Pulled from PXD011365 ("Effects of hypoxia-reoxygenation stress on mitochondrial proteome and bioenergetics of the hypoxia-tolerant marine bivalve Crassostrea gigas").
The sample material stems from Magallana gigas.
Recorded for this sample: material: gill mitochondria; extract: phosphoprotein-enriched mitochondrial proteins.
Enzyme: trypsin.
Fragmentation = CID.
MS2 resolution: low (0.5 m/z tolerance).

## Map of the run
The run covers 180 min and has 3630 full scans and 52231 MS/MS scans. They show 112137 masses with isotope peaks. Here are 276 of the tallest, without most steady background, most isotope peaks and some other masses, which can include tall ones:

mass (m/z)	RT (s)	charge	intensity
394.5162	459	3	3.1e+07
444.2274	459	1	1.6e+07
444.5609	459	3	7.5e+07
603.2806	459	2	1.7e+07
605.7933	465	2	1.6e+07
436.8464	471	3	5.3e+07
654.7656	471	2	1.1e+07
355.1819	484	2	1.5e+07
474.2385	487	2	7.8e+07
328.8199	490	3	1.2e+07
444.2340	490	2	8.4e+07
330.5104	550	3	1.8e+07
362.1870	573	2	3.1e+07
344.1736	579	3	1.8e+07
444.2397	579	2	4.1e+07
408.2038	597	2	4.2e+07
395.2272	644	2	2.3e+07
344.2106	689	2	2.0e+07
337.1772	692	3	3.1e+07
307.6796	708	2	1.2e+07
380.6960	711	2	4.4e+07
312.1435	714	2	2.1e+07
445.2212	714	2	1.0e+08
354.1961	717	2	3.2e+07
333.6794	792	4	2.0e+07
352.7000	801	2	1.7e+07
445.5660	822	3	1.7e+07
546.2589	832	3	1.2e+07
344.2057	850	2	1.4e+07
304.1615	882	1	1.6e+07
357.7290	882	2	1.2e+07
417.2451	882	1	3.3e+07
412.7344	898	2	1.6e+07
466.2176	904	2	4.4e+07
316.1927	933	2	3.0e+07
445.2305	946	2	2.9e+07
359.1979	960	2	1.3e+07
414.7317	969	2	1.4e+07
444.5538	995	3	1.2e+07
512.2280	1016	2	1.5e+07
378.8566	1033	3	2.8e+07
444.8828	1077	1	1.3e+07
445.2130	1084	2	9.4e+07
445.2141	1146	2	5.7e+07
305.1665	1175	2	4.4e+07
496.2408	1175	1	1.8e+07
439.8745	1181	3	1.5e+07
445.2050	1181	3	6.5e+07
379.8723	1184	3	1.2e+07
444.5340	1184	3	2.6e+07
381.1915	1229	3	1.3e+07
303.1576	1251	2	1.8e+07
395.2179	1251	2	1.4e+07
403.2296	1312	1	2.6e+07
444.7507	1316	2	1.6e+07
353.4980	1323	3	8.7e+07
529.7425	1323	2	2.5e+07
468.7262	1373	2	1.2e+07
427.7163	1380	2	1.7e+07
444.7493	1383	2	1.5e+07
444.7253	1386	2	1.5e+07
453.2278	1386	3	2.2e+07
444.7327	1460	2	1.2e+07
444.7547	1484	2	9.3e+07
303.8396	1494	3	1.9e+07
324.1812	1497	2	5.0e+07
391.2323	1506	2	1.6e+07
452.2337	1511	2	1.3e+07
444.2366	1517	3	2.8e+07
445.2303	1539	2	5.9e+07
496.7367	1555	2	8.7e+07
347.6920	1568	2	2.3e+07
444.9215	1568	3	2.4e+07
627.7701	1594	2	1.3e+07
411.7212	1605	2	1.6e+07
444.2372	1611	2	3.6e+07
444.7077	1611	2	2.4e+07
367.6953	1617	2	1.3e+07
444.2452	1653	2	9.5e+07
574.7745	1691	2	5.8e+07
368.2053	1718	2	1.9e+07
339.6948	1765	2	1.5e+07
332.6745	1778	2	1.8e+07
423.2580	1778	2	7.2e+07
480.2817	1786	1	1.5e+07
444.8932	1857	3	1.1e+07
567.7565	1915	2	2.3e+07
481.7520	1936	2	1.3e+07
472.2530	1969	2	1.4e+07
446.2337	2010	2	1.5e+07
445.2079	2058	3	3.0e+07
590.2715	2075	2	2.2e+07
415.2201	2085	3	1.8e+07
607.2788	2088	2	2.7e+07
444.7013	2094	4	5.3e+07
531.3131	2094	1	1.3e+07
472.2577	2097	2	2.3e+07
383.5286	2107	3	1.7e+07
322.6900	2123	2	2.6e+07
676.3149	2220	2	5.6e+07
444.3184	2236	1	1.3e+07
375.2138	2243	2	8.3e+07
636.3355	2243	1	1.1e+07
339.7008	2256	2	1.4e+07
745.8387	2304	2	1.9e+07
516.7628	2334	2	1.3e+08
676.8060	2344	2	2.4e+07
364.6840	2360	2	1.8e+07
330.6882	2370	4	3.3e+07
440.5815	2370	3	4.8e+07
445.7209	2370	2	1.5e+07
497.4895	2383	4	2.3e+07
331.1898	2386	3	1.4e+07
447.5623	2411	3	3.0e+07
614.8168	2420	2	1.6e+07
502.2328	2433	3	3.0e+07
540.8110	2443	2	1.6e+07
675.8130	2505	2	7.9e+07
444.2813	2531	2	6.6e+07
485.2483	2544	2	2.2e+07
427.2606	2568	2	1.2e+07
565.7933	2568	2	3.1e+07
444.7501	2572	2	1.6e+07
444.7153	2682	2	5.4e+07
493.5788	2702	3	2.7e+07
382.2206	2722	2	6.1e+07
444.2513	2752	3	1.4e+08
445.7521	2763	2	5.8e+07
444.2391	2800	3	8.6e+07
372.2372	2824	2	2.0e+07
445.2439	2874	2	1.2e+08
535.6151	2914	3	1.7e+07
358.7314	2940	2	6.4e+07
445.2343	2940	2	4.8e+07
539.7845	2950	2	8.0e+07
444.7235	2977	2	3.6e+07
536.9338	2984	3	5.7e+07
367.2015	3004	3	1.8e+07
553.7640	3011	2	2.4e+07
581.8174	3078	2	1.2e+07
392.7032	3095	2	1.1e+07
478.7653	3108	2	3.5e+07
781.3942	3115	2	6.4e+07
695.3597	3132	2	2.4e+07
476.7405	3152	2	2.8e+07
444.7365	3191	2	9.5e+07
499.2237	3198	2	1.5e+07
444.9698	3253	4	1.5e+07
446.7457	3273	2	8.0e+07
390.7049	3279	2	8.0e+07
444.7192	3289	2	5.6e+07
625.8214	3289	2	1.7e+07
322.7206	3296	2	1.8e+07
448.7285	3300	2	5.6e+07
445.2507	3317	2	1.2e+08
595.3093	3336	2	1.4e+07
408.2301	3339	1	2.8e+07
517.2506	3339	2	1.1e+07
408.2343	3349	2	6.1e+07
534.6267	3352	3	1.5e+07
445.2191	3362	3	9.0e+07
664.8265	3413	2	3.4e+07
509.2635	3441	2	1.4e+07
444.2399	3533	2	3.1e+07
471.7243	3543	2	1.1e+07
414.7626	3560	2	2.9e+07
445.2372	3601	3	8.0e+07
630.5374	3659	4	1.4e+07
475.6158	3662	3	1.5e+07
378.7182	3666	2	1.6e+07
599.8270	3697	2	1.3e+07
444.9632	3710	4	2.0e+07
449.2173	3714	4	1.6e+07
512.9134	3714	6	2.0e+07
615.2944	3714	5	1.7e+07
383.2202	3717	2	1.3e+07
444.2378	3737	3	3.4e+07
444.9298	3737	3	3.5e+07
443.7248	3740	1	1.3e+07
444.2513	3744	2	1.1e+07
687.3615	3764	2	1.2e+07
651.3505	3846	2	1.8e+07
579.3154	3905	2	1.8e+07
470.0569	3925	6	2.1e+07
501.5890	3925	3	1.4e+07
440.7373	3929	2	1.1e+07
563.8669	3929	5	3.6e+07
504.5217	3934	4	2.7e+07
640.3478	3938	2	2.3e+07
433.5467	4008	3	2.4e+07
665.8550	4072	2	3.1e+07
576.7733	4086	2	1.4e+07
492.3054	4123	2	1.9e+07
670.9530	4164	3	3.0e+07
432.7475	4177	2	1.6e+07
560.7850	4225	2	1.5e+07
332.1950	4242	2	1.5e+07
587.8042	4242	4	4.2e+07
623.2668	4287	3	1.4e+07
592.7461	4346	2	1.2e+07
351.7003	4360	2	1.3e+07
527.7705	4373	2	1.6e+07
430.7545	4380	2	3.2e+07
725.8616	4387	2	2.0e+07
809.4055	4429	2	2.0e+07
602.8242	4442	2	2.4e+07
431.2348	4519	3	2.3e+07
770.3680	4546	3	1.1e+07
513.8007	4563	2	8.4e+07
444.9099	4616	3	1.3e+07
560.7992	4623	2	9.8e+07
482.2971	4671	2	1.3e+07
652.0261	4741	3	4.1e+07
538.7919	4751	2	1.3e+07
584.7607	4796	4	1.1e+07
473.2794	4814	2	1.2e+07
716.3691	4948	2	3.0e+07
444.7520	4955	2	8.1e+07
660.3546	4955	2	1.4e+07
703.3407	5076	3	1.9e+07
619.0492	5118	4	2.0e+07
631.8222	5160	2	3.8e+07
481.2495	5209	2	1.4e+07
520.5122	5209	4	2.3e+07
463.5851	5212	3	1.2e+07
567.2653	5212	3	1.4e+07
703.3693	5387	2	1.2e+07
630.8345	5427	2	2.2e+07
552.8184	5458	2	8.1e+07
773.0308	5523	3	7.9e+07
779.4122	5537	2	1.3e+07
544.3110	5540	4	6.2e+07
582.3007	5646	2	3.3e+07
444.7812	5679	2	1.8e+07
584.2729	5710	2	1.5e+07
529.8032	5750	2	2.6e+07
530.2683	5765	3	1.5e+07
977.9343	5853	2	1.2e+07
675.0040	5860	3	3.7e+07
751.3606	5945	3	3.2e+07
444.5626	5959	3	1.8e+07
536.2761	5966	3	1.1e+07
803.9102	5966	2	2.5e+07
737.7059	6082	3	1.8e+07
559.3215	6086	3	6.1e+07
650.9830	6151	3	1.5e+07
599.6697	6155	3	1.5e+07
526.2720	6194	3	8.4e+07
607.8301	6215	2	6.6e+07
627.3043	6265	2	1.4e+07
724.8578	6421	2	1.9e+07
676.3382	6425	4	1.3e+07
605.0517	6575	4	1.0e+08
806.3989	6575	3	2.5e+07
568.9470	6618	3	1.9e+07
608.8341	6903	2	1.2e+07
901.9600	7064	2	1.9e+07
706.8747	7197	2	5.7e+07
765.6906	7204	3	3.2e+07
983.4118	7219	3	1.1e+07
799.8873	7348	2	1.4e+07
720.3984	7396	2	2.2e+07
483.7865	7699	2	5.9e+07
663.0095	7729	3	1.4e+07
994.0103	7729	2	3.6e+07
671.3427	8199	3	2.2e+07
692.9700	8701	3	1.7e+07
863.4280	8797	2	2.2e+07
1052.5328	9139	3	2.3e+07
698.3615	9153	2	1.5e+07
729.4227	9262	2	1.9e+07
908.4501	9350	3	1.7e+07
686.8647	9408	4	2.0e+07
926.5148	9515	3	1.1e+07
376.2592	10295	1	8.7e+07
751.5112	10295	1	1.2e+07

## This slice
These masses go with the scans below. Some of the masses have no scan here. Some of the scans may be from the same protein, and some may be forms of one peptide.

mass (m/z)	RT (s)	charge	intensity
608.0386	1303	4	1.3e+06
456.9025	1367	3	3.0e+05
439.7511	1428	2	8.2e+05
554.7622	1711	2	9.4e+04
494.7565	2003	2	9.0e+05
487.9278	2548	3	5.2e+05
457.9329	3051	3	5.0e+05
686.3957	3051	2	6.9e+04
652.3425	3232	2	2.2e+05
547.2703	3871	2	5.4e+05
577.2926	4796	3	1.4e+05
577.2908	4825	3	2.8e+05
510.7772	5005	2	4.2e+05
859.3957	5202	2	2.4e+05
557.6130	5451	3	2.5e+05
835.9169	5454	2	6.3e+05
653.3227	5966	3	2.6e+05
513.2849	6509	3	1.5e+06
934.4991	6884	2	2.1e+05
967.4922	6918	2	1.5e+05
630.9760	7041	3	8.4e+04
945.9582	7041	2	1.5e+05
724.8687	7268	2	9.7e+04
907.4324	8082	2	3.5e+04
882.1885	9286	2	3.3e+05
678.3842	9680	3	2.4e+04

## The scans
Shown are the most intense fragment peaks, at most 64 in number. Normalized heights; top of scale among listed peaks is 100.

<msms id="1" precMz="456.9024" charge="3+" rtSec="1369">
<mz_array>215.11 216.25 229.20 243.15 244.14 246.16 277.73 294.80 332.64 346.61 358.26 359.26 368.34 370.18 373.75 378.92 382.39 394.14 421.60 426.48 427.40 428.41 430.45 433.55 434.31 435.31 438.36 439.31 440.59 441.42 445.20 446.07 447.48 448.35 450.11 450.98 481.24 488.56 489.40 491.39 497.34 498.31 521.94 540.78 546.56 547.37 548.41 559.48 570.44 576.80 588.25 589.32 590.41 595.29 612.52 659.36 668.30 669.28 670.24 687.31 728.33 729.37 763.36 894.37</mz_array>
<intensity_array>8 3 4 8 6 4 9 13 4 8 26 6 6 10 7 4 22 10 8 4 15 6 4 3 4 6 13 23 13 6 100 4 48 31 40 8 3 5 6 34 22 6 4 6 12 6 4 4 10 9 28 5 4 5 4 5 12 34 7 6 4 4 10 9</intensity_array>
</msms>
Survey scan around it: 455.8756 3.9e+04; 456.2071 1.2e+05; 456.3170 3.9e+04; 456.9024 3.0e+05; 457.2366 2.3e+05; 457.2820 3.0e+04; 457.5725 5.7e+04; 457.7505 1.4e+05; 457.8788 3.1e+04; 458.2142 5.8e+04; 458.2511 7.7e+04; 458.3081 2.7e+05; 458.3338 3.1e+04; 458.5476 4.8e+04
Call: ESGNKPPAMVPNK
Confidence in the match: near certain, 99%
Other contenders: -
Annotated peaks: y2-H2O (243.15), a3 (246.16), y5++ (294.80), b7-H2O++ (346.61), y3 (358.26), y3 M+1 (359.26), y7++ (378.92), b8-H2O++ (382.39), y8++ (427.40), y4-H2O (439.31), y9++ (491.39), b10-H2O++ (497.34), y5-H2O (570.44), y11++ (576.80), y5 (588.25), y5 M+1 (589.32), b6-H2O (595.29), y6 (659.36), b8-H2O (763.36), b9-H2O (894.37)

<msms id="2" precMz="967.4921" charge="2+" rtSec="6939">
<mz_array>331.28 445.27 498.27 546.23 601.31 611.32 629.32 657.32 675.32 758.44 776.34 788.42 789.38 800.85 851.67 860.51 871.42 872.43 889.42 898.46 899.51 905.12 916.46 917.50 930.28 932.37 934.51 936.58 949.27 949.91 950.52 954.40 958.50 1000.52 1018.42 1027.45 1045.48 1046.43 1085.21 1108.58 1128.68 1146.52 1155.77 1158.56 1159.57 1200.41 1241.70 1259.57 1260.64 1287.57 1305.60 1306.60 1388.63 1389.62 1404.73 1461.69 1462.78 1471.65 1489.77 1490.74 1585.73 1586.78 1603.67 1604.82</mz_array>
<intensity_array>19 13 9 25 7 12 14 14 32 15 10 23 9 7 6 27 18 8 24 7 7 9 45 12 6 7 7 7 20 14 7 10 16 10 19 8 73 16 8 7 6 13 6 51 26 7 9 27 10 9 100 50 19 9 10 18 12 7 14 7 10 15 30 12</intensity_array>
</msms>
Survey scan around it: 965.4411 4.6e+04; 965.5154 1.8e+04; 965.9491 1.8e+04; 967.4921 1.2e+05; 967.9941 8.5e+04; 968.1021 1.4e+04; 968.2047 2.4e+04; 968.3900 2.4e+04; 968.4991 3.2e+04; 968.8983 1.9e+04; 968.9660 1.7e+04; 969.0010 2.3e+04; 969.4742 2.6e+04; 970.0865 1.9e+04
Call: ITEEGVFLEQLETNPSK
Confidence in the match: near certain, 99%
Other contenders: -
Annotated peaks: y3 (331.28), y4 (445.27), y5 (546.23), a6 (601.31), b6-H2O (611.32), b6 (629.32), y6-H2O (657.32), y6 (675.32), b7-H2O (758.44), b7 (776.34), y7 (788.42), y7 M+1 (789.38), y15++ (860.51), b8-H2O (871.42), b8 (889.42), y8-H2O (898.46), y8 (916.46), y8 M+1 (917.50), precursor-H2O++ (958.50), b9-H2O (1000.52), b9 (1018.42), y9-H2O (1027.45), y9 (1045.48), y9 M+1 (1046.43), b10 (1146.52), y10 (1158.56), y10 M+1 (1159.57), b11 (1259.57), b11 M+1 (1260.64), y11-H2O (1287.57), y11 (1305.60), y11 M+1 (1306.60), b12 (1388.63), b12 M+1 (1389.62), y12 (1404.73), y13 (1461.69), y13 M+1 (1462.78), b13-H2O (1471.65), b13 (1489.77), b13 M+1 (1490.74), b14-H2O (1585.73), b14-NH3 (1586.78), b14 (1603.67), b14 M+1 (1604.82)

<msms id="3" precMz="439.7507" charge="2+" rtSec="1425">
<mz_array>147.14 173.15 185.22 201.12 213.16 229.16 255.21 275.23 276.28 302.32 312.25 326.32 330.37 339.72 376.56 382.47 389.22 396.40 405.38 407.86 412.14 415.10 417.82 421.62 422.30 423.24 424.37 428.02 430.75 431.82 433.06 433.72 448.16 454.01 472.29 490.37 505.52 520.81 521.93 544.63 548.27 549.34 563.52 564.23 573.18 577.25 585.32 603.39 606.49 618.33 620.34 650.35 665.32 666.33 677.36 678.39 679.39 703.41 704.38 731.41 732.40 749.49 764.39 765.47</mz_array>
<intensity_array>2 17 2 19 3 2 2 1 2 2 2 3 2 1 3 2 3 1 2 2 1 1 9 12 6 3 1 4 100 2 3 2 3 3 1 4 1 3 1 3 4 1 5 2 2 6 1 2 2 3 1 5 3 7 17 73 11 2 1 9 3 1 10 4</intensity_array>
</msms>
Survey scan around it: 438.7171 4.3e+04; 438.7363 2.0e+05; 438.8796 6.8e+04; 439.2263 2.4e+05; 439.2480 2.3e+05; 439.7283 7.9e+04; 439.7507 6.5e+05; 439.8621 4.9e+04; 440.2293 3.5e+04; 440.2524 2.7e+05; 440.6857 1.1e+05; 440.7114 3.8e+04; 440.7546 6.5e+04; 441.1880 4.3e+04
Call: TVTSTLTR
Confidence in the match: near certain, 99%
Other contenders: -
Annotated peaks: a2 (173.15), b2 (201.12), b3 (302.32), precursor-H2O++ (430.75), y5 (577.25), y6 (678.39), y6 M+1 (679.39)

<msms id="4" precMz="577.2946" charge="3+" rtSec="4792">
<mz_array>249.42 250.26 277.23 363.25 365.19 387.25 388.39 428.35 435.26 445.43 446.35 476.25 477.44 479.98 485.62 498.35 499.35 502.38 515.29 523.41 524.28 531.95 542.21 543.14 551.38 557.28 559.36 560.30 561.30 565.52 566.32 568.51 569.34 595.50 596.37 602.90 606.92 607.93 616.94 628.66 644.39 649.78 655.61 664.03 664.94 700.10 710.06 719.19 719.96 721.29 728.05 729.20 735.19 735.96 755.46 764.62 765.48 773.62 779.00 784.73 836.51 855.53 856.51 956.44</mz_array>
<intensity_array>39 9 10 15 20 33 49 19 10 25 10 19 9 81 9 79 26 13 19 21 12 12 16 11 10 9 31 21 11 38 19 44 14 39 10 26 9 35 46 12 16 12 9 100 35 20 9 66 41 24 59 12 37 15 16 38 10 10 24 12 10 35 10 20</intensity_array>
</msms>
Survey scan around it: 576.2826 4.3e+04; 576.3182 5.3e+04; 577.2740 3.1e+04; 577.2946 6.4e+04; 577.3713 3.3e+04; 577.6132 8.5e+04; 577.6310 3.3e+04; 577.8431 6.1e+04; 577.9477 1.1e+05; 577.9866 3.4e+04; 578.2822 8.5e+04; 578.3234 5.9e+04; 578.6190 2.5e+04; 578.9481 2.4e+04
Call: SDEADEEKGTGIPLLR
Confidence in the match: very likely, 90%
Other contenders: -
Annotated peaks: y4 (498.35), y4 M+1 (499.35), b10++ (531.95), b11-H2O++ (551.38), y11++ (606.92), b12-H2O++ (607.93), b12++ (616.94), y13++ (700.10), y14++ (764.62)

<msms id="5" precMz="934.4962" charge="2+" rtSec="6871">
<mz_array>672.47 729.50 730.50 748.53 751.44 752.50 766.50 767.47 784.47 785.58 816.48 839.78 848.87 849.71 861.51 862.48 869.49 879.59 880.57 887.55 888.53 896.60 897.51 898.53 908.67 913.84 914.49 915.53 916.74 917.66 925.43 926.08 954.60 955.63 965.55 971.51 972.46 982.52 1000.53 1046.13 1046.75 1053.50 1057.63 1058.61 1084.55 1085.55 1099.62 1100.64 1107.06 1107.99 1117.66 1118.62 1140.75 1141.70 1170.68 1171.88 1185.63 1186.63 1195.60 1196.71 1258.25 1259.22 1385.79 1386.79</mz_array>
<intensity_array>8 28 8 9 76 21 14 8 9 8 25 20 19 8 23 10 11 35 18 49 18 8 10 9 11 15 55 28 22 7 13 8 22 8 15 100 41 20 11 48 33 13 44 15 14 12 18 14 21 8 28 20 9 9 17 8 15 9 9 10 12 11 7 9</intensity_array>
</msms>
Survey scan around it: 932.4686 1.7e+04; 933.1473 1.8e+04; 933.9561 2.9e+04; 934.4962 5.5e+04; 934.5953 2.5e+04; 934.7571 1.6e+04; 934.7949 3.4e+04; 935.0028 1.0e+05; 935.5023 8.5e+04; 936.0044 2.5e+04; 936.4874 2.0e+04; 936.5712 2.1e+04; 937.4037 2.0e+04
Call: NIAAISLTIGYPTAASAPH
Confidence in the match: very likely, 90%
Other contenders: -
Annotated peaks: y8 (751.44), y8 M+1 (752.50), b8-H2O (766.50), b8 (784.47), b9-H2O (879.59), y9-H2O (896.60), b9 (897.51), y9 (914.49), y9 M+1 (915.53), b10 (954.60), b10 M+1 (955.63), y10 (971.51), y10 M+1 (972.46), y11 (1084.55), y11 M+1 (1085.55), b11-H2O (1099.62), b11 (1117.66), b11 M+1 (1118.62), y12 (1185.63), y12 M+1 (1186.63), b12-H2O (1196.71), y14 (1385.79), b14 (1386.79)

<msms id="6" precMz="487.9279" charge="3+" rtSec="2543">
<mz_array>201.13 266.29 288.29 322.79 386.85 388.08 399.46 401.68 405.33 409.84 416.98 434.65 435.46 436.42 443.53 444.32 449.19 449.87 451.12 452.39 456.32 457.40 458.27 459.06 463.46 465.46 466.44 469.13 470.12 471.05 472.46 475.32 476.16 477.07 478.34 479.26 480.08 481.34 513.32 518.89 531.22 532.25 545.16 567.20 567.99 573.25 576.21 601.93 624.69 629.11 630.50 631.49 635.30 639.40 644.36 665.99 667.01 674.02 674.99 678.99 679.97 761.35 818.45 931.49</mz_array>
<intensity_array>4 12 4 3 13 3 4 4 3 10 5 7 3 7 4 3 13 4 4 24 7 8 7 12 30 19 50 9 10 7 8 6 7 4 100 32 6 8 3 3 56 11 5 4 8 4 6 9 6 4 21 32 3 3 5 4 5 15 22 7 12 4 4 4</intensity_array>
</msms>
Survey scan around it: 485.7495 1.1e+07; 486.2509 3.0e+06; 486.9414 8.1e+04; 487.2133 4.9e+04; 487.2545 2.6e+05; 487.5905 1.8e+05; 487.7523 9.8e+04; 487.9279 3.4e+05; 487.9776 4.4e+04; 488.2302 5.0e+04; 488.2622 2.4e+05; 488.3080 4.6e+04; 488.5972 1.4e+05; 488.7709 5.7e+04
Call: no reliable match

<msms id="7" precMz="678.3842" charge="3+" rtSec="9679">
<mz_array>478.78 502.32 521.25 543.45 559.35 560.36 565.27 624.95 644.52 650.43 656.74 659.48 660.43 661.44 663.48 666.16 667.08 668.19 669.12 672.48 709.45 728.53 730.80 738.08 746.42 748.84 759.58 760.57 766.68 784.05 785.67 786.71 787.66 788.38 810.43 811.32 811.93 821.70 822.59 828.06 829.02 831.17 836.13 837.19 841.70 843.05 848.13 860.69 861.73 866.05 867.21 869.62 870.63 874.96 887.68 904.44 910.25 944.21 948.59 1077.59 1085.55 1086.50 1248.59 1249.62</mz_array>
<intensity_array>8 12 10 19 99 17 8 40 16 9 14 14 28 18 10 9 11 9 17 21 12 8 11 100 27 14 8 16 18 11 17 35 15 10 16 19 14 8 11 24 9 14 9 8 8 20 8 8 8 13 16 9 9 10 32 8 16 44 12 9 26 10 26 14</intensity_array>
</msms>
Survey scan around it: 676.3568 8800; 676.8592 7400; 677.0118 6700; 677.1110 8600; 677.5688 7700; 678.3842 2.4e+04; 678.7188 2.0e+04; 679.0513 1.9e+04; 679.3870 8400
Call: FPYIPQPLEYILGEILK
Confidence in the match: near certain, 99%
Other contenders: -
Annotated peaks: b8++ (478.78), y4 (502.32), b4 (521.25), b9++ (543.45), y5 (559.35), y5 M+1 (560.36), b10++ (624.95), y11++ (644.52), y6 (672.48), b6-H2O (728.53), b12++ (738.08), b6 (746.42), b13++ (766.68), b14++ (831.17), b15++ (887.68), b16++ (944.21), y8 (948.59), y9 (1077.59), b9 (1085.55), b9 M+1 (1086.50), b10 (1248.59), b10 M+1 (1249.62)

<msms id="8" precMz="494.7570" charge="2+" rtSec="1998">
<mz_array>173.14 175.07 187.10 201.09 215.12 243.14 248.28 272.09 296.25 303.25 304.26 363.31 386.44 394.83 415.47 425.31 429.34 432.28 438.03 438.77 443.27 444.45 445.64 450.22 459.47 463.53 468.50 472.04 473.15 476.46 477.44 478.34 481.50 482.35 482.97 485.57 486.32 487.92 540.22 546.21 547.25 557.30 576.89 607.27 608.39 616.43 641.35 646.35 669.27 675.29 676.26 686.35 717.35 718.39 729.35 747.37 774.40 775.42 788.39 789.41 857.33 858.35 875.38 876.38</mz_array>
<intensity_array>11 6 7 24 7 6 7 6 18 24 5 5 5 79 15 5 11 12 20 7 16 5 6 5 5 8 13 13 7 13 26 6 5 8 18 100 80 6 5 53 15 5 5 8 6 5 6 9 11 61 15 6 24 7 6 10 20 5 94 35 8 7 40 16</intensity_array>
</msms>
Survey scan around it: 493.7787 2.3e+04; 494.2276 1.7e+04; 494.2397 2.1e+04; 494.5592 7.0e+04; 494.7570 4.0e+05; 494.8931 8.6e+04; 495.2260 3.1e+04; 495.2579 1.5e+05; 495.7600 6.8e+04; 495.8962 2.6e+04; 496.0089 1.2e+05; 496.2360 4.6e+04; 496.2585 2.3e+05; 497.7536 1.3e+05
Call: ISLENEQR
Confidence in the match: near certain, 99%
Other contenders: -
Annotated peaks: a2 (173.14), y1 (175.07), b2 (201.09), b3-H2O (296.25), y2 (303.25), y6++ (394.83), b4-H2O (425.31), y7-H2O++ (429.34), y3 (432.28), b4 (443.27), b4 M+1 (444.45), precursor-H2O++ (485.57), b5-NH3 (540.22), y4 (546.21), y4 M+1 (547.25), b5 (557.30), b6-NH3 (669.27), y5 (675.29), y5 M+1 (676.26), b6 (686.35), y6 (788.39), y6 M+1 (789.41), y7 (875.38), y7 M+1 (876.38)

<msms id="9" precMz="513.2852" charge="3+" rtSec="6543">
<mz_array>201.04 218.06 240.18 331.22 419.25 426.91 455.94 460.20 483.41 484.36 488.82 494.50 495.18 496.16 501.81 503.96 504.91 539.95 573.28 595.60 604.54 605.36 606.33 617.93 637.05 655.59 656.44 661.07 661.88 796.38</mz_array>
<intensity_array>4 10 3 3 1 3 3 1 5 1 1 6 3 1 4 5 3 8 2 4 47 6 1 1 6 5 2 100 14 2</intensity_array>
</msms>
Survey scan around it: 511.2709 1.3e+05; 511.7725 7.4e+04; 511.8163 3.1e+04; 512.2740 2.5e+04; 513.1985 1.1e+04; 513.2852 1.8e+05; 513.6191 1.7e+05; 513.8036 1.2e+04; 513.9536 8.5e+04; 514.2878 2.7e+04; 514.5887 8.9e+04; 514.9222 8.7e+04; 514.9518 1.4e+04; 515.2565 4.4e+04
Call: GC(cam)IEILNEVHLIK
Confidence in the match: very likely, 90%
Other contenders: -
Annotated peaks: b2 (218.06), b3 (331.22), y7++ (426.91), b4 (460.20), y8++ (483.41), y12+++ (494.50), y9++ (539.95), b5 (573.28), y10++ (604.54), y11++ (661.07)

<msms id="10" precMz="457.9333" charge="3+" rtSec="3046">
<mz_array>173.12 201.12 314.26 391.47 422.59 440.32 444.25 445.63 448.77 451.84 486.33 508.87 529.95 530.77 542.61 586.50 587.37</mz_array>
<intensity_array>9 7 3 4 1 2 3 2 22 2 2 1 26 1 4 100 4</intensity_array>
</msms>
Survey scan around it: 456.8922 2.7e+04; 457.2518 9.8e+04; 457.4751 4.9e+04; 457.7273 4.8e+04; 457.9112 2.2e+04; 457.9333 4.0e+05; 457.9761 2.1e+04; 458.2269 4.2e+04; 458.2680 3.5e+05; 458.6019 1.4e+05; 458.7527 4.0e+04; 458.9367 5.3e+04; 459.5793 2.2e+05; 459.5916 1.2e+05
Call: SLISEGVSVKPQK
Confidence in the match: very likely, 90%
Other contenders: -
Annotated peaks: a2 (173.12), b2 (201.12), b3 (314.26), y11+++ (391.47), y9++ (486.33), y10++ (529.95), y11++ (586.50)

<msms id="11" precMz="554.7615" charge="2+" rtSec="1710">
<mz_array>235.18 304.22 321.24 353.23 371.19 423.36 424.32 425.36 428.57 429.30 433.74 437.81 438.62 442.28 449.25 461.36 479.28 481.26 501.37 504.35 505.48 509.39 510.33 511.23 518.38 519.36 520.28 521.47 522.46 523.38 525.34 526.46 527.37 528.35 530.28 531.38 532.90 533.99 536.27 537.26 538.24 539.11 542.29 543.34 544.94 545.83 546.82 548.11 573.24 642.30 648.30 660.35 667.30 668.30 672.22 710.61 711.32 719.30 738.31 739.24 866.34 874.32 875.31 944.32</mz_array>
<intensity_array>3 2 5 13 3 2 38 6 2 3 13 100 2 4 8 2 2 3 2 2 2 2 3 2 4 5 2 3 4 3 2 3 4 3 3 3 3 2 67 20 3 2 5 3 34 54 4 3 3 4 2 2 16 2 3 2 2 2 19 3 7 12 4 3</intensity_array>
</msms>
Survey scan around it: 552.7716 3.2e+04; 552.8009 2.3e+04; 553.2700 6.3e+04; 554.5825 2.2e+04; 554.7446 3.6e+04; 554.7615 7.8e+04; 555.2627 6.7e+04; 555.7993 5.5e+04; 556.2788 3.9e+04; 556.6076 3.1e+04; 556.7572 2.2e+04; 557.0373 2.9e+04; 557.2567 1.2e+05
Call: EIQAMSQC(pam)K
Confidence in the match: likely, 75%
Other contenders: -
Annotated peaks: y2 (321.24), b3-H2O (353.23), b3 (371.19), b4-H2O (424.32), b4-H2O M+1 (425.36), y7++ (433.74), b4 (442.28), y3 (449.25), y4 (536.27), y4 M+1 (537.26), precursor-H2O++ (545.83), b5 (573.24), b6-H2O (642.30), b6 (660.35), y5 (667.30), y5 M+1 (668.30), y6 (738.31), y6 M+1 (739.24), y7 (866.34), b8-H2O (944.32)

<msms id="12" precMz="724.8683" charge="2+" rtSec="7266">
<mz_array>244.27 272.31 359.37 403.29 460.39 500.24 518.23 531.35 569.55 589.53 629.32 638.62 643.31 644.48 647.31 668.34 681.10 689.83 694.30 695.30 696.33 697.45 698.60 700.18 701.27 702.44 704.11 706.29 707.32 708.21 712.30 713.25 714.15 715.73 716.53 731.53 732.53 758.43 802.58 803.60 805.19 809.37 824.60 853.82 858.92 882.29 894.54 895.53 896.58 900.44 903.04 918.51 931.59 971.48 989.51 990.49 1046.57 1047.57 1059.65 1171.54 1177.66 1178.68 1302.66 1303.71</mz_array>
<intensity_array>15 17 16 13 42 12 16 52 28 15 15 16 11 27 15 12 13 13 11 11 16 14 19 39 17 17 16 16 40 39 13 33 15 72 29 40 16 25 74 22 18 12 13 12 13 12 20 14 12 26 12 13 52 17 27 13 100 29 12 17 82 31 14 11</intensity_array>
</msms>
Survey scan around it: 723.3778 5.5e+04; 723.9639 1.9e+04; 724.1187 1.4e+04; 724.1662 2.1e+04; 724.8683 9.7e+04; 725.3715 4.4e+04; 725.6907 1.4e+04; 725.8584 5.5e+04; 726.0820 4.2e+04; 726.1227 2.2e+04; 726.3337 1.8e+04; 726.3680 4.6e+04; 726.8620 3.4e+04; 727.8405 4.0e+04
Call: N(deam)GVMDEASIATVLK
Confidence in the match: near certain, 98%
Other contenders: -
Annotated peaks: a3 (244.27), b3 (272.31), y3 (359.37), b4 (403.29), y4 (460.39), b5-H2O (500.24), b5 (518.23), y5 (531.35), y11++ (589.53), b6-H2O (629.32), y6 (644.48), b6 (647.31), precursor-H2O++ (715.73), y7 (731.53), y7 M+1 (732.53), y8 (802.58), y8 M+1 (803.60), b9-H2O (900.44), b9 (918.51), y9 (931.59), b10-H2O (971.48), b10 (989.51), b10 M+1 (990.49), y10 (1046.57), y10 M+1 (1047.57), b12-H2O (1171.54), y11 (1177.66), y11 M+1 (1178.68), b13 (1302.66), b13 M+1 (1303.71)

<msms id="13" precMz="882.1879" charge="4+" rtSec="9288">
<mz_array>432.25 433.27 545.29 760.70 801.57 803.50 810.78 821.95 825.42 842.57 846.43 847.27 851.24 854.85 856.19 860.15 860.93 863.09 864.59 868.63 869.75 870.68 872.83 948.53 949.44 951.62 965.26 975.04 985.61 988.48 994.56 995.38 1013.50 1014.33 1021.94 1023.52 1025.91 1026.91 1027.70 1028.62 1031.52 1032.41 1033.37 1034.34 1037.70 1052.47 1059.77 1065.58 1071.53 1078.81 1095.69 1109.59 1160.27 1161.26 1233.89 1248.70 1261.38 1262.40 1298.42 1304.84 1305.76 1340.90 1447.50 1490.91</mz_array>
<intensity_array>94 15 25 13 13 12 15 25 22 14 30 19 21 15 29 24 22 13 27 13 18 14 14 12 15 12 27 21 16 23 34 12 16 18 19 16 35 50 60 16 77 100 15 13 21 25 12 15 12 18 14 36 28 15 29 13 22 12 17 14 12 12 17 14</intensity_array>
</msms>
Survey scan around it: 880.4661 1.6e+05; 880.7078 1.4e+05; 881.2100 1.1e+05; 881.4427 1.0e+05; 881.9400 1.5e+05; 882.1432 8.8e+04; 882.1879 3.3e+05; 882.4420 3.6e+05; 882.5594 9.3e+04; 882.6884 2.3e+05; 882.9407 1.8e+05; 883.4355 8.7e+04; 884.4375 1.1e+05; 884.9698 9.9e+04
Call: TVTLASPSNGVEHGLAALTQIEEFEEQQLPC(cam)R with an M+1 precursor
Confidence in the match: toss-up, 60%
Other contenders: TVTLASPSN(deam)GVEHGLAALTQIEEFEEQQLPC(cam)R, long shot, 25%; TVTLASPSNGVEHGLAALTQ(deam)IEEFEEQQLPC(cam)R, long shot, 5%
Either deamidation, or the instrument picked a heavier isotope.
Annotated peaks, taking the likeliest candidate: y3 (432.25), y3 M+1 (433.27), y4 (545.29), y6 (801.57), b17++ (803.50), b18++ (860.15), b11 (1027.70), b11 M+1 (1028.62), y17++ or b21++ (1031.52), y28+++ (1037.70), b22++ (1095.69), b23++ (1160.27), b24++ (1233.89), b25++ (1298.42), b28++ (1490.91)

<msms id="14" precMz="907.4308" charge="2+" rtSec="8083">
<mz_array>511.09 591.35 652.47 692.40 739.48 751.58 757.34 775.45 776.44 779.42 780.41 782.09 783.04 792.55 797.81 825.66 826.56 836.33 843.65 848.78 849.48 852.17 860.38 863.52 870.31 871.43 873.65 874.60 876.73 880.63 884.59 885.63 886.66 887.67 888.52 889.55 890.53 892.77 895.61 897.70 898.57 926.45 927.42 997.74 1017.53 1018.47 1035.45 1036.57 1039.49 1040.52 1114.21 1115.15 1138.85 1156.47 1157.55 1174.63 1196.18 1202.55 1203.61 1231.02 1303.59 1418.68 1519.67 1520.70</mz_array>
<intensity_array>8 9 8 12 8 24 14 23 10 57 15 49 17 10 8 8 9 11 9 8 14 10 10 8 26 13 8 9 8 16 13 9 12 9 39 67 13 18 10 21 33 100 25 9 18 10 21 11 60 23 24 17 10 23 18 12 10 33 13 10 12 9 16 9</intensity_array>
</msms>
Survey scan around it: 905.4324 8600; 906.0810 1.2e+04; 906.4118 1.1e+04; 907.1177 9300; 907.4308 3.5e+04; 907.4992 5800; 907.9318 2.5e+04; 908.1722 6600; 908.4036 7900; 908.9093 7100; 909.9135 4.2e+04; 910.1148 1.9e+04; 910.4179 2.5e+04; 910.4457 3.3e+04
Call: FFTDTYIFSTDEISK
Confidence in the match: near certain, 99%
Other contenders: -
Annotated peaks: b4 (511.09), y5 (591.35), y11++ (652.47), y6 (692.40), b6-H2O (757.34), b6 (775.45), b6 M+1 (776.44), y7 (779.42), y7 M+1 (780.41), a7 (860.38), b7-H2O (870.31), b7-H2O M+1 (871.43), b7 (888.52), precursor-H2O++ (898.57), y8 (926.45), y8 M+1 (927.42), b8-H2O (1017.53), b8-H2O M+1 (1018.47), b8 (1035.45), b8 M+1 (1036.57), y9 (1039.49), y9 M+1 (1040.52), y10 (1202.55), y10 M+1 (1203.61), y11 (1303.59), y12 (1418.68), y13 (1519.67), y13 M+1 (1520.70)

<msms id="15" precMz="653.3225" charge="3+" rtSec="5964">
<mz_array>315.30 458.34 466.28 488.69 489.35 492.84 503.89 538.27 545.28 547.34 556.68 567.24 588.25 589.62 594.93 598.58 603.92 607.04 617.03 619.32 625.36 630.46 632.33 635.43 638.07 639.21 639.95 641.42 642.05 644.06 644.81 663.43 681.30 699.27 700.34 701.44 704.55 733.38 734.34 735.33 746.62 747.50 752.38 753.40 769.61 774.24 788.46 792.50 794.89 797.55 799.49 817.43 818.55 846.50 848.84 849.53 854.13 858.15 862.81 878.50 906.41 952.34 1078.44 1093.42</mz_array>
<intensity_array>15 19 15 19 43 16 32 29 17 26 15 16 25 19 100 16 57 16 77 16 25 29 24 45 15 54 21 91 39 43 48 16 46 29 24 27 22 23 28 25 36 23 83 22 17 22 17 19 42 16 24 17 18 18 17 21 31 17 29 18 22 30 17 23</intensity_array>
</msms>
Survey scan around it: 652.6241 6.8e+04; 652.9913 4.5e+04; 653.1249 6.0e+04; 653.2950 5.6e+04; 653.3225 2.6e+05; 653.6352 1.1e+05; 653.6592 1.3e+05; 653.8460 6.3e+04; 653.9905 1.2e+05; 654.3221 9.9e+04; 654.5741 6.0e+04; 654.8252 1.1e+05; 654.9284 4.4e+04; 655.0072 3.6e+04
Call: RLDVSQFC(cam)SIANTTMSK
Confidence in the match: near certain, 99%
Other contenders: -
Annotated peaks: y4 (466.28), b8++ (503.89), b9++ (547.34), y10++ (556.68), y5 (567.24), b10-H2O++ (594.93), b10++ (603.92), y11++ or b11-H2O++ (630.46), b11++ (639.21), y6 (681.30), b6 (699.27), y7-H2O (734.34), b13++ (746.62), y7 (752.38), y7 M+1 (753.40), b14-H2O++ (788.46), b14++ (797.55), b7 (846.50), b15++ (862.81), b16++ (906.41), y9 (952.34), b9 (1093.42)

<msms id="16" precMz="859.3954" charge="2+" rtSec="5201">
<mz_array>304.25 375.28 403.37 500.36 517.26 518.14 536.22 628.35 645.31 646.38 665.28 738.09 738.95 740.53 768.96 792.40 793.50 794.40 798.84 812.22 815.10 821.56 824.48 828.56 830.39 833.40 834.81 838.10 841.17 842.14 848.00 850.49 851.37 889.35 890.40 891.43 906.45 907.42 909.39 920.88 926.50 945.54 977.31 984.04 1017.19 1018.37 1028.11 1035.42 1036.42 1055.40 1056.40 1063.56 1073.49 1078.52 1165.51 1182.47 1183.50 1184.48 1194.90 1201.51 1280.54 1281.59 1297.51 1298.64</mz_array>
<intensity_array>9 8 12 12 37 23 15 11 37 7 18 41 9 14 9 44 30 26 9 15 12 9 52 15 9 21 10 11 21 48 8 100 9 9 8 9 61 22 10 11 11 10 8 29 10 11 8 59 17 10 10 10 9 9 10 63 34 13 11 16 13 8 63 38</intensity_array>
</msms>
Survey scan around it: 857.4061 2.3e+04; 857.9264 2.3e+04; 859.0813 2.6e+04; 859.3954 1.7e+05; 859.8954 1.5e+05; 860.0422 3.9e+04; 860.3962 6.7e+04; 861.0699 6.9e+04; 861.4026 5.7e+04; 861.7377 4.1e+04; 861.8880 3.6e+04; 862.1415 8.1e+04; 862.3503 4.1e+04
Call: YGTVDFENFQNQQK
Confidence in the match: near certain, 99%
Other contenders: -
Annotated peaks: y4 (517.26), b5 (536.22), y5 (645.31), y5 M+1 (646.38), b6-H2O (665.28), y6 (792.40), b7 (812.22), precursor-H2O++ (850.49), y7-NH3 (889.35), y7 (906.45), y7 M+1 (907.42), b8-NH3 (909.39), b8 (926.50), y8 (1035.42), y8 M+1 (1036.42), b9-H2O (1055.40), b9-NH3 (1056.40), b9 (1073.49), y9-NH3 (1165.51), y9 (1182.47), y9 M+1 (1183.50), b10 (1201.51), y10-NH3 (1280.54), y10-NH3 M+1 (1281.59), y10 (1297.51), y10 M+1 (1298.64)

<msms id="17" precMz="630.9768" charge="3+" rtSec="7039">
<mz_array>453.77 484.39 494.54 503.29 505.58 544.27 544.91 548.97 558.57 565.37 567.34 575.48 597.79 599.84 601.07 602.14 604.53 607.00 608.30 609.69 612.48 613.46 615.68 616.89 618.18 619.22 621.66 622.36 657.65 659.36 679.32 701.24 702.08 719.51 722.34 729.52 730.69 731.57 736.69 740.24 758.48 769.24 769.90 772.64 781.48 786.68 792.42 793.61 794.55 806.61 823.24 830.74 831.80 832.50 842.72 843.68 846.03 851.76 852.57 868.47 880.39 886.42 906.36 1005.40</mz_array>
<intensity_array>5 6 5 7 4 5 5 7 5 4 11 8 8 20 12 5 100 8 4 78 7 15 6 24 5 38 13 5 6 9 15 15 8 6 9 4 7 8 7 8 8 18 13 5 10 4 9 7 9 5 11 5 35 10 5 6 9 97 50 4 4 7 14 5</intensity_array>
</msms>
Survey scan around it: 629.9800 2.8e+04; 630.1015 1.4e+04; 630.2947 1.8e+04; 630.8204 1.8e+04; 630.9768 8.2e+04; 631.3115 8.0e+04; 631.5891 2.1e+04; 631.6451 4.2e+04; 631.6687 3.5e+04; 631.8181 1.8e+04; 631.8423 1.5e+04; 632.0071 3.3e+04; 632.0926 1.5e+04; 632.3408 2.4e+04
Call: DLTTEVVQVNLNDGMDK
Confidence in the match: near certain, 99%
Other contenders: -
Annotated peaks: y8++ (453.77), y9++ (503.29), y5 (565.37), y10++ (567.34), y11++ (616.89), b6 (659.36), y6 (679.32), b7 (758.48), y14++ (781.48), y7 (792.42), y15++ (831.80), b8 (886.42), y8 (906.36), y9 (1005.40)

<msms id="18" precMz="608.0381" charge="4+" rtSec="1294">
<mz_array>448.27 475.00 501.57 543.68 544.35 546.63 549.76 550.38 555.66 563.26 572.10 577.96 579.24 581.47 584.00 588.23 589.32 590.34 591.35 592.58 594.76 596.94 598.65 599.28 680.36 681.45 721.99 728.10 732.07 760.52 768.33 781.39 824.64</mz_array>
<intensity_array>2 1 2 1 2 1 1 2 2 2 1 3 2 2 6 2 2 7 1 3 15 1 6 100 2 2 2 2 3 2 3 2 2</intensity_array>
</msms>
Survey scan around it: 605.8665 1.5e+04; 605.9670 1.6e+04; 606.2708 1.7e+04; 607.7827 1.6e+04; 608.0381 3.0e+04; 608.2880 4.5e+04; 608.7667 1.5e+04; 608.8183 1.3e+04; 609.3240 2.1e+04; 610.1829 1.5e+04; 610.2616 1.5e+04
Call: unknown

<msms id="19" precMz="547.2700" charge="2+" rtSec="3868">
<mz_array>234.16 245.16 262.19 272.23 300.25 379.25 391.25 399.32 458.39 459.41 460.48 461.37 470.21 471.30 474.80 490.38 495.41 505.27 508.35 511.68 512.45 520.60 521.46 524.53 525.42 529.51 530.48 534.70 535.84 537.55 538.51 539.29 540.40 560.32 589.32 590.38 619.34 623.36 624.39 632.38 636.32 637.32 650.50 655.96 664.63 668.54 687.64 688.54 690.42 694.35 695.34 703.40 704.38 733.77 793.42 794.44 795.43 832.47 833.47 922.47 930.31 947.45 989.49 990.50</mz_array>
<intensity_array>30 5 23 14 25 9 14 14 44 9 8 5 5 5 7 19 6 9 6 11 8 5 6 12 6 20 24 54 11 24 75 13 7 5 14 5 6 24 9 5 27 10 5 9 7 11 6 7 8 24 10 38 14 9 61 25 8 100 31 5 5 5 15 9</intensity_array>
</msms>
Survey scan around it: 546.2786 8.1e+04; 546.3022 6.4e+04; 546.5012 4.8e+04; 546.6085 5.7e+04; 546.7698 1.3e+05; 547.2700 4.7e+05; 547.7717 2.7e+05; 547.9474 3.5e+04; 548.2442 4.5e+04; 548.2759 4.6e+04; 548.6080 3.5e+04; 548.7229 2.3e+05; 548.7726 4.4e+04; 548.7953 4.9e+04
Call: NFENMPLTK
Confidence in the match: near certain, 99%
Other contenders: -
Annotated peaks: a2 (234.16), b2-NH3 (245.16), b2 (262.19), b3 (391.25), y4 (458.39), y4 M+1 (459.41), y8++ (490.38), b4 (505.27), precursor-H2O++ (538.51), y5 (589.32), y5 M+1 (590.38), b5-NH3 (619.34), b5 (636.32), b5 M+1 (637.32), y6 (703.40), y6 M+1 (704.38), y7 (832.47), y7 M+1 (833.47), b8 (947.45)

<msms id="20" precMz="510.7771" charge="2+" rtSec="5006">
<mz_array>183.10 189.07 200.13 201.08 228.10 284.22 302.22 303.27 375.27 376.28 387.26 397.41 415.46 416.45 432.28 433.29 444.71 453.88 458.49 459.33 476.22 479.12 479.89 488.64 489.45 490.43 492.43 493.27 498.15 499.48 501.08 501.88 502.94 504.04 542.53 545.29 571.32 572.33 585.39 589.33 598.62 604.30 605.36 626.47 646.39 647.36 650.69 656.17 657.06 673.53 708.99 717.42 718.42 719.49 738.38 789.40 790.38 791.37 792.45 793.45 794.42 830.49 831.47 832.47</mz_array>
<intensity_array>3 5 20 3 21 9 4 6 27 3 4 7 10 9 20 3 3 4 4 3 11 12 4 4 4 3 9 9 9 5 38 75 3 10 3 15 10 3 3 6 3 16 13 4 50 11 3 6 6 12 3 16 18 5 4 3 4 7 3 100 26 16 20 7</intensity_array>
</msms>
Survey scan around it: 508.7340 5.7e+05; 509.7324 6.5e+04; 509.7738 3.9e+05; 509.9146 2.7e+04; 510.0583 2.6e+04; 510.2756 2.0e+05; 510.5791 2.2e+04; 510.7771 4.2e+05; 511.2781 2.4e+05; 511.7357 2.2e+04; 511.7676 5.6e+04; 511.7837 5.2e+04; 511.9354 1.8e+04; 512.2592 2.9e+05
Call: NLFTIEAGR
Confidence in the match: near certain, 99%
Other contenders: -
Annotated peaks: a2 (200.13), b2 (228.10), y3 (303.27), b3 (375.27), b3 M+1 (376.28), y4 (432.28), y4 M+1 (433.29), b4 (476.22), precursor-H2O++ (501.88), y5 (545.29), b5-H2O (571.32), b5 (589.33), y6 (646.39), y6 M+1 (647.36), b6 (718.42), b6 M+1 (719.49), b7 (789.40), y7 (793.45), y7 M+1 (794.42)

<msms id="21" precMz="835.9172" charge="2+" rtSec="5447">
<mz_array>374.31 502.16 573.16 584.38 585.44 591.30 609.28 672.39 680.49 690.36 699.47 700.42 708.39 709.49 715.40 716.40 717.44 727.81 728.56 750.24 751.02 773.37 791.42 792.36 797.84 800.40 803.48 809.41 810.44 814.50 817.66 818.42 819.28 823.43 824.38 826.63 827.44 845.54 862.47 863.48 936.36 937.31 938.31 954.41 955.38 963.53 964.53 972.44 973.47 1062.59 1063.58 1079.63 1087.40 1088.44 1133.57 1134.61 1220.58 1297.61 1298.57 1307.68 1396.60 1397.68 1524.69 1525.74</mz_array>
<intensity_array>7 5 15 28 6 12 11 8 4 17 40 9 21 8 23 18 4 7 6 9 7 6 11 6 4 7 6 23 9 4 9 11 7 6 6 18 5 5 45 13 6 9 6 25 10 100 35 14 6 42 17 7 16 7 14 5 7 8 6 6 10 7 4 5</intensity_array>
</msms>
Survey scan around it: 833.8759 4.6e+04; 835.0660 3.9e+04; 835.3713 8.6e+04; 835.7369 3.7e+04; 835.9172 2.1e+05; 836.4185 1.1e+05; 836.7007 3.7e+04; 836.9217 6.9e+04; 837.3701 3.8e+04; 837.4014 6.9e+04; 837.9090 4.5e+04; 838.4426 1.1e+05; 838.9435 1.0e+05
Call: SEFSSAVTYDPIVQK
Confidence in the match: near certain, 99%
Other contenders: -
Annotated peaks: y3 (374.31), y5 (584.38), y5 M+1 (585.44), b6-H2O (591.30), b6 (609.28), b7-H2O (690.36), y6 (699.47), y6 M+1 (700.42), b7 (708.39), b7 M+1 (709.49), y13++ (727.81), b8-H2O (791.42), b8 (809.41), b8 M+1 (810.44), y7-NH3 (845.54), y7 (862.47), y7 M+1 (863.48), b9-H2O (954.41), b9-H2O M+1 (955.38), y8 (963.53), y8 M+1 (964.53), b9 (972.44), b9 M+1 (973.47), y9 (1062.59), y9 M+1 (1063.58), b10 (1087.40), b10 M+1 (1088.44), y10 (1133.57), y10 M+1 (1134.61), y11 (1220.58), b12 (1297.61), b12 M+1 (1298.57), y12 (1307.68), b13 (1396.60), b13 M+1 (1397.68), b14 (1524.69)

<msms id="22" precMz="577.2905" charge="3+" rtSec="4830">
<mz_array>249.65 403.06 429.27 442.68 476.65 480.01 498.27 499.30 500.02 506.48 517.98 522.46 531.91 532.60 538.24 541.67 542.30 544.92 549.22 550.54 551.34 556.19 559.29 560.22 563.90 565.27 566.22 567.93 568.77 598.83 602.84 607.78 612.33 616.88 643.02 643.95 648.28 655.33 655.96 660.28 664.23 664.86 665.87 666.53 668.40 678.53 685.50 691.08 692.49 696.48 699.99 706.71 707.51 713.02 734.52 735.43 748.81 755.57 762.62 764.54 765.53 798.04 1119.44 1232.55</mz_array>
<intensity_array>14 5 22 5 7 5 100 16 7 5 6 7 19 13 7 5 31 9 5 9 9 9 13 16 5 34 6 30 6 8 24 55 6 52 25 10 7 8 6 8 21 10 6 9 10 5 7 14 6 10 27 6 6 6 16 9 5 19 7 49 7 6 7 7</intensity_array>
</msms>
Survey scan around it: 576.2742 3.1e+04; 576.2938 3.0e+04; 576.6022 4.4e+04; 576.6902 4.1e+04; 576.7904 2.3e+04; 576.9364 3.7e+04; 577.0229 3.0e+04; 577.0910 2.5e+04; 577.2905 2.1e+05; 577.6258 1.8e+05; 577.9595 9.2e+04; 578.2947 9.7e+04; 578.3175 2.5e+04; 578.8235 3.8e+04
Same precursor as scan 4. Recurring here: scan 4's b10++, b12++, y4, y13++ and y14++.
Call: SDEADEEKGTGIPLLR
Confidence in the match: near certain, 99%
Other contenders: -
Annotated peaks: y4++ (249.65), b4 (403.06), y4 (498.27), y4 M+1 (499.30), b5 (517.98), b10++ (531.91), y10++ (542.30), b11++ (560.22), b12-H2O++ (607.78), b12++ (616.88), y12++ (664.23), y6 (668.40), y13-H2O++ (691.08), y13++ (699.99), y14-H2O++ (755.57), y14++ (764.54), b11 (1119.44), b12 (1232.55)

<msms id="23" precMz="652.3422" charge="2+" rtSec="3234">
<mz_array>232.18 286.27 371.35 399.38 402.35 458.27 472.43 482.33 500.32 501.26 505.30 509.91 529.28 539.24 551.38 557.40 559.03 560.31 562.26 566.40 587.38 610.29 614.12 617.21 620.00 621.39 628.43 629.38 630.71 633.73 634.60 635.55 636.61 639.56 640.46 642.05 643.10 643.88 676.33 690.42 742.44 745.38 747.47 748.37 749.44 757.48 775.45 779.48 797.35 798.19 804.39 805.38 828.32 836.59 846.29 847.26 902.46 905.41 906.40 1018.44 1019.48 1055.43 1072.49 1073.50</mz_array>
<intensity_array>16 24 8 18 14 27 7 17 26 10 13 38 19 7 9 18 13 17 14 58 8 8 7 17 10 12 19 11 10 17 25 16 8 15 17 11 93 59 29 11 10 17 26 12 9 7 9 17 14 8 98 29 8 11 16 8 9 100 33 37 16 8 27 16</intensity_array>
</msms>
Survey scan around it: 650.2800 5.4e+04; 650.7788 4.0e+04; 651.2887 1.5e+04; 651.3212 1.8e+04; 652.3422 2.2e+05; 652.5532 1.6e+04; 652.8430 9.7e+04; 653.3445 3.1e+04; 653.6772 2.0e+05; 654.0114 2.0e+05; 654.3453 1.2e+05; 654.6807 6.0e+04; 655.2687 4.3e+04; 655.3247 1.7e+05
Call: TAIITGANC(cam)GIGR
Confidence in the match: near certain, 99%
Other contenders: -
Annotated peaks: y2 (232.18), b3 (286.27), a4 (371.35), b4 (399.38), y4 (402.35), a5 (472.43), b5-H2O (482.33), b5 (500.32), b5 M+1 (501.26), y10++ (509.91), b6-H2O (539.24), b6 (557.40), y5 (562.26), y11++ (566.40), b7-H2O (610.29), b7 (628.43), precursor-H2O++ (643.10), y6 (676.33), b8 (742.44), y7 (747.47), y7 M+1 (748.37), y8 (804.39), y8 M+1 (805.38), b9 (902.46), y9 (905.41), y9 M+1 (906.40), y10 (1018.44), y10 M+1 (1019.48), b11 (1072.49), b11 M+1 (1073.50)

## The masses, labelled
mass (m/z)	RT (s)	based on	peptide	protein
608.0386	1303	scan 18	unassigned	-
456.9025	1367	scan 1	ESGNKPPAMVPNK	Glutathione S-transferase kappa 1 (K1PHM4)
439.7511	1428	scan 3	TVTSTLTR	Docking protein 1 (K1Q7H3)
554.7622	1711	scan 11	EIQAMSQC(pam)K (uncertain)	non-specific serine/threonine protein kinase (K1Q719), if the peptide is right
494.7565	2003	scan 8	ISLENEQR	ubiquitinyl hydrolase 1 (A0A8W8JHW4)
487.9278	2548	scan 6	unassigned	-
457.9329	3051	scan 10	SLISEGVSVKPQK	non-specific serine/threonine protein kinase (K1Q719)
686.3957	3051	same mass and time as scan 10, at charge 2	SLISEGVSVKPQK	non-specific serine/threonine protein kinase (K1Q719)
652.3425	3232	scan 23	TAIITGANC(cam)GIGR	Retinol dehydrogenase 14 (K1Q627)
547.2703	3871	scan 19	NFENMPLTK	ubiquitinyl hydrolase 1 (A0A8W8JHW4)
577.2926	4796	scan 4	SDEADEEKGTGIPLLR	ubiquitinyl hydrolase 1 (A0A8W8JHW4)
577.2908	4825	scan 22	SDEADEEKGTGIPLLR	ubiquitinyl hydrolase 1 (A0A8W8JHW4)
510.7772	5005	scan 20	NLFTIEAGR	Docking protein 1 (K1Q7H3)
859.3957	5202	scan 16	YGTVDFENFQNQQK	Retinol dehydrogenase 14 (K1Q627)
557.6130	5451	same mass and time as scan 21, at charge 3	SEFSSAVTYDPIVQK	28S ribosomal protein S7, mitochondrial (K1QWE2)
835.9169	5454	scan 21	SEFSSAVTYDPIVQK	28S ribosomal protein S7, mitochondrial (K1QWE2)
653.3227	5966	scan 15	RLDVSQFC(cam)SIANTTMSK	ubiquitinyl hydrolase 1 (A0A8W8JHW4)
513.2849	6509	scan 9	GC(cam)IEILNEVHLIK	60S acidic ribosomal protein P0 (K1QWX2)
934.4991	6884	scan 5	NIAAISLTIGYPTAASAPH	60S acidic ribosomal protein P0 (K1QWX2)
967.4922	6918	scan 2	ITEEGVFLEQLETNPSK	fumarate hydratase (A0A8W8K252)
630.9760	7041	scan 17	DLTTEVVQVNLNDGMDK	fumarate hydratase (A0A8W8K252)
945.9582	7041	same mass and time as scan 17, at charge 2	DLTTEVVQVNLNDGMDK	fumarate hydratase (A0A8W8K252)
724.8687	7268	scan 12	N(deam)GVMDEASIATVLK	non-specific serine/threonine protein kinase (K1Q719)
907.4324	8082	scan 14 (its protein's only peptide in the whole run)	FFTDTYIFSTDEISK	Uncharacterized protein (A0A8W8IB46) (rests on one peptide)
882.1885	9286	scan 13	TVTLASPSNGVEHGLAALTQIEEFEEQQLPC(cam)R with an M+1 precursor (uncertain)	ubiquitinyl hydrolase 1 (A0A8W8JHW4)
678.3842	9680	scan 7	FPYIPQPLEYILGEILK	Protein-serine/threonine kinase (K1RCK5)

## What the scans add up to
- Scans 2 and 17: 2 peptides of fumarate hydratase (A0A8W8K252, Magallana gigas). These scans cover residues 355-371 and 380-396 of its 568 residues.
- Scans 3 and 20: 2 peptides of Docking protein 1 (CGI_10014378, K1Q7H3, Magallana gigas). These scans cover residues 198-206 and 241-248 of its 576 residues.
- Scans 4, 8, 13, 15, 19 and 22: 5 peptides of ubiquitinyl hydrolase 1 (A0A8W8JHW4, Magallana gigas). These scans cover residues 56-71, 82-89, 176-184, 310-341 and 394-410 of its 521 residues.
- Scans 5 and 9: 2 peptides of 60S acidic ribosomal protein P0 (CGI_10010682, K1QWX2, Magallana gigas). These scans cover residues 150-162 and 221-239 of its 314 residues.
- Scans 10 and 12: 2 peptides of non-specific serine/threonine protein kinase (CGI_10014547, K1Q719, Magallana gigas). These scans cover residues 114-127 and 360-372 of its 561 residues. Scan 11 may belong here too.
- Scans 16 and 23: 2 peptides of Retinol dehydrogenase 14 (CGI_10005930, K1Q627, Magallana gigas). These scans cover residues 28-40 and 168-181 of its 303 residues.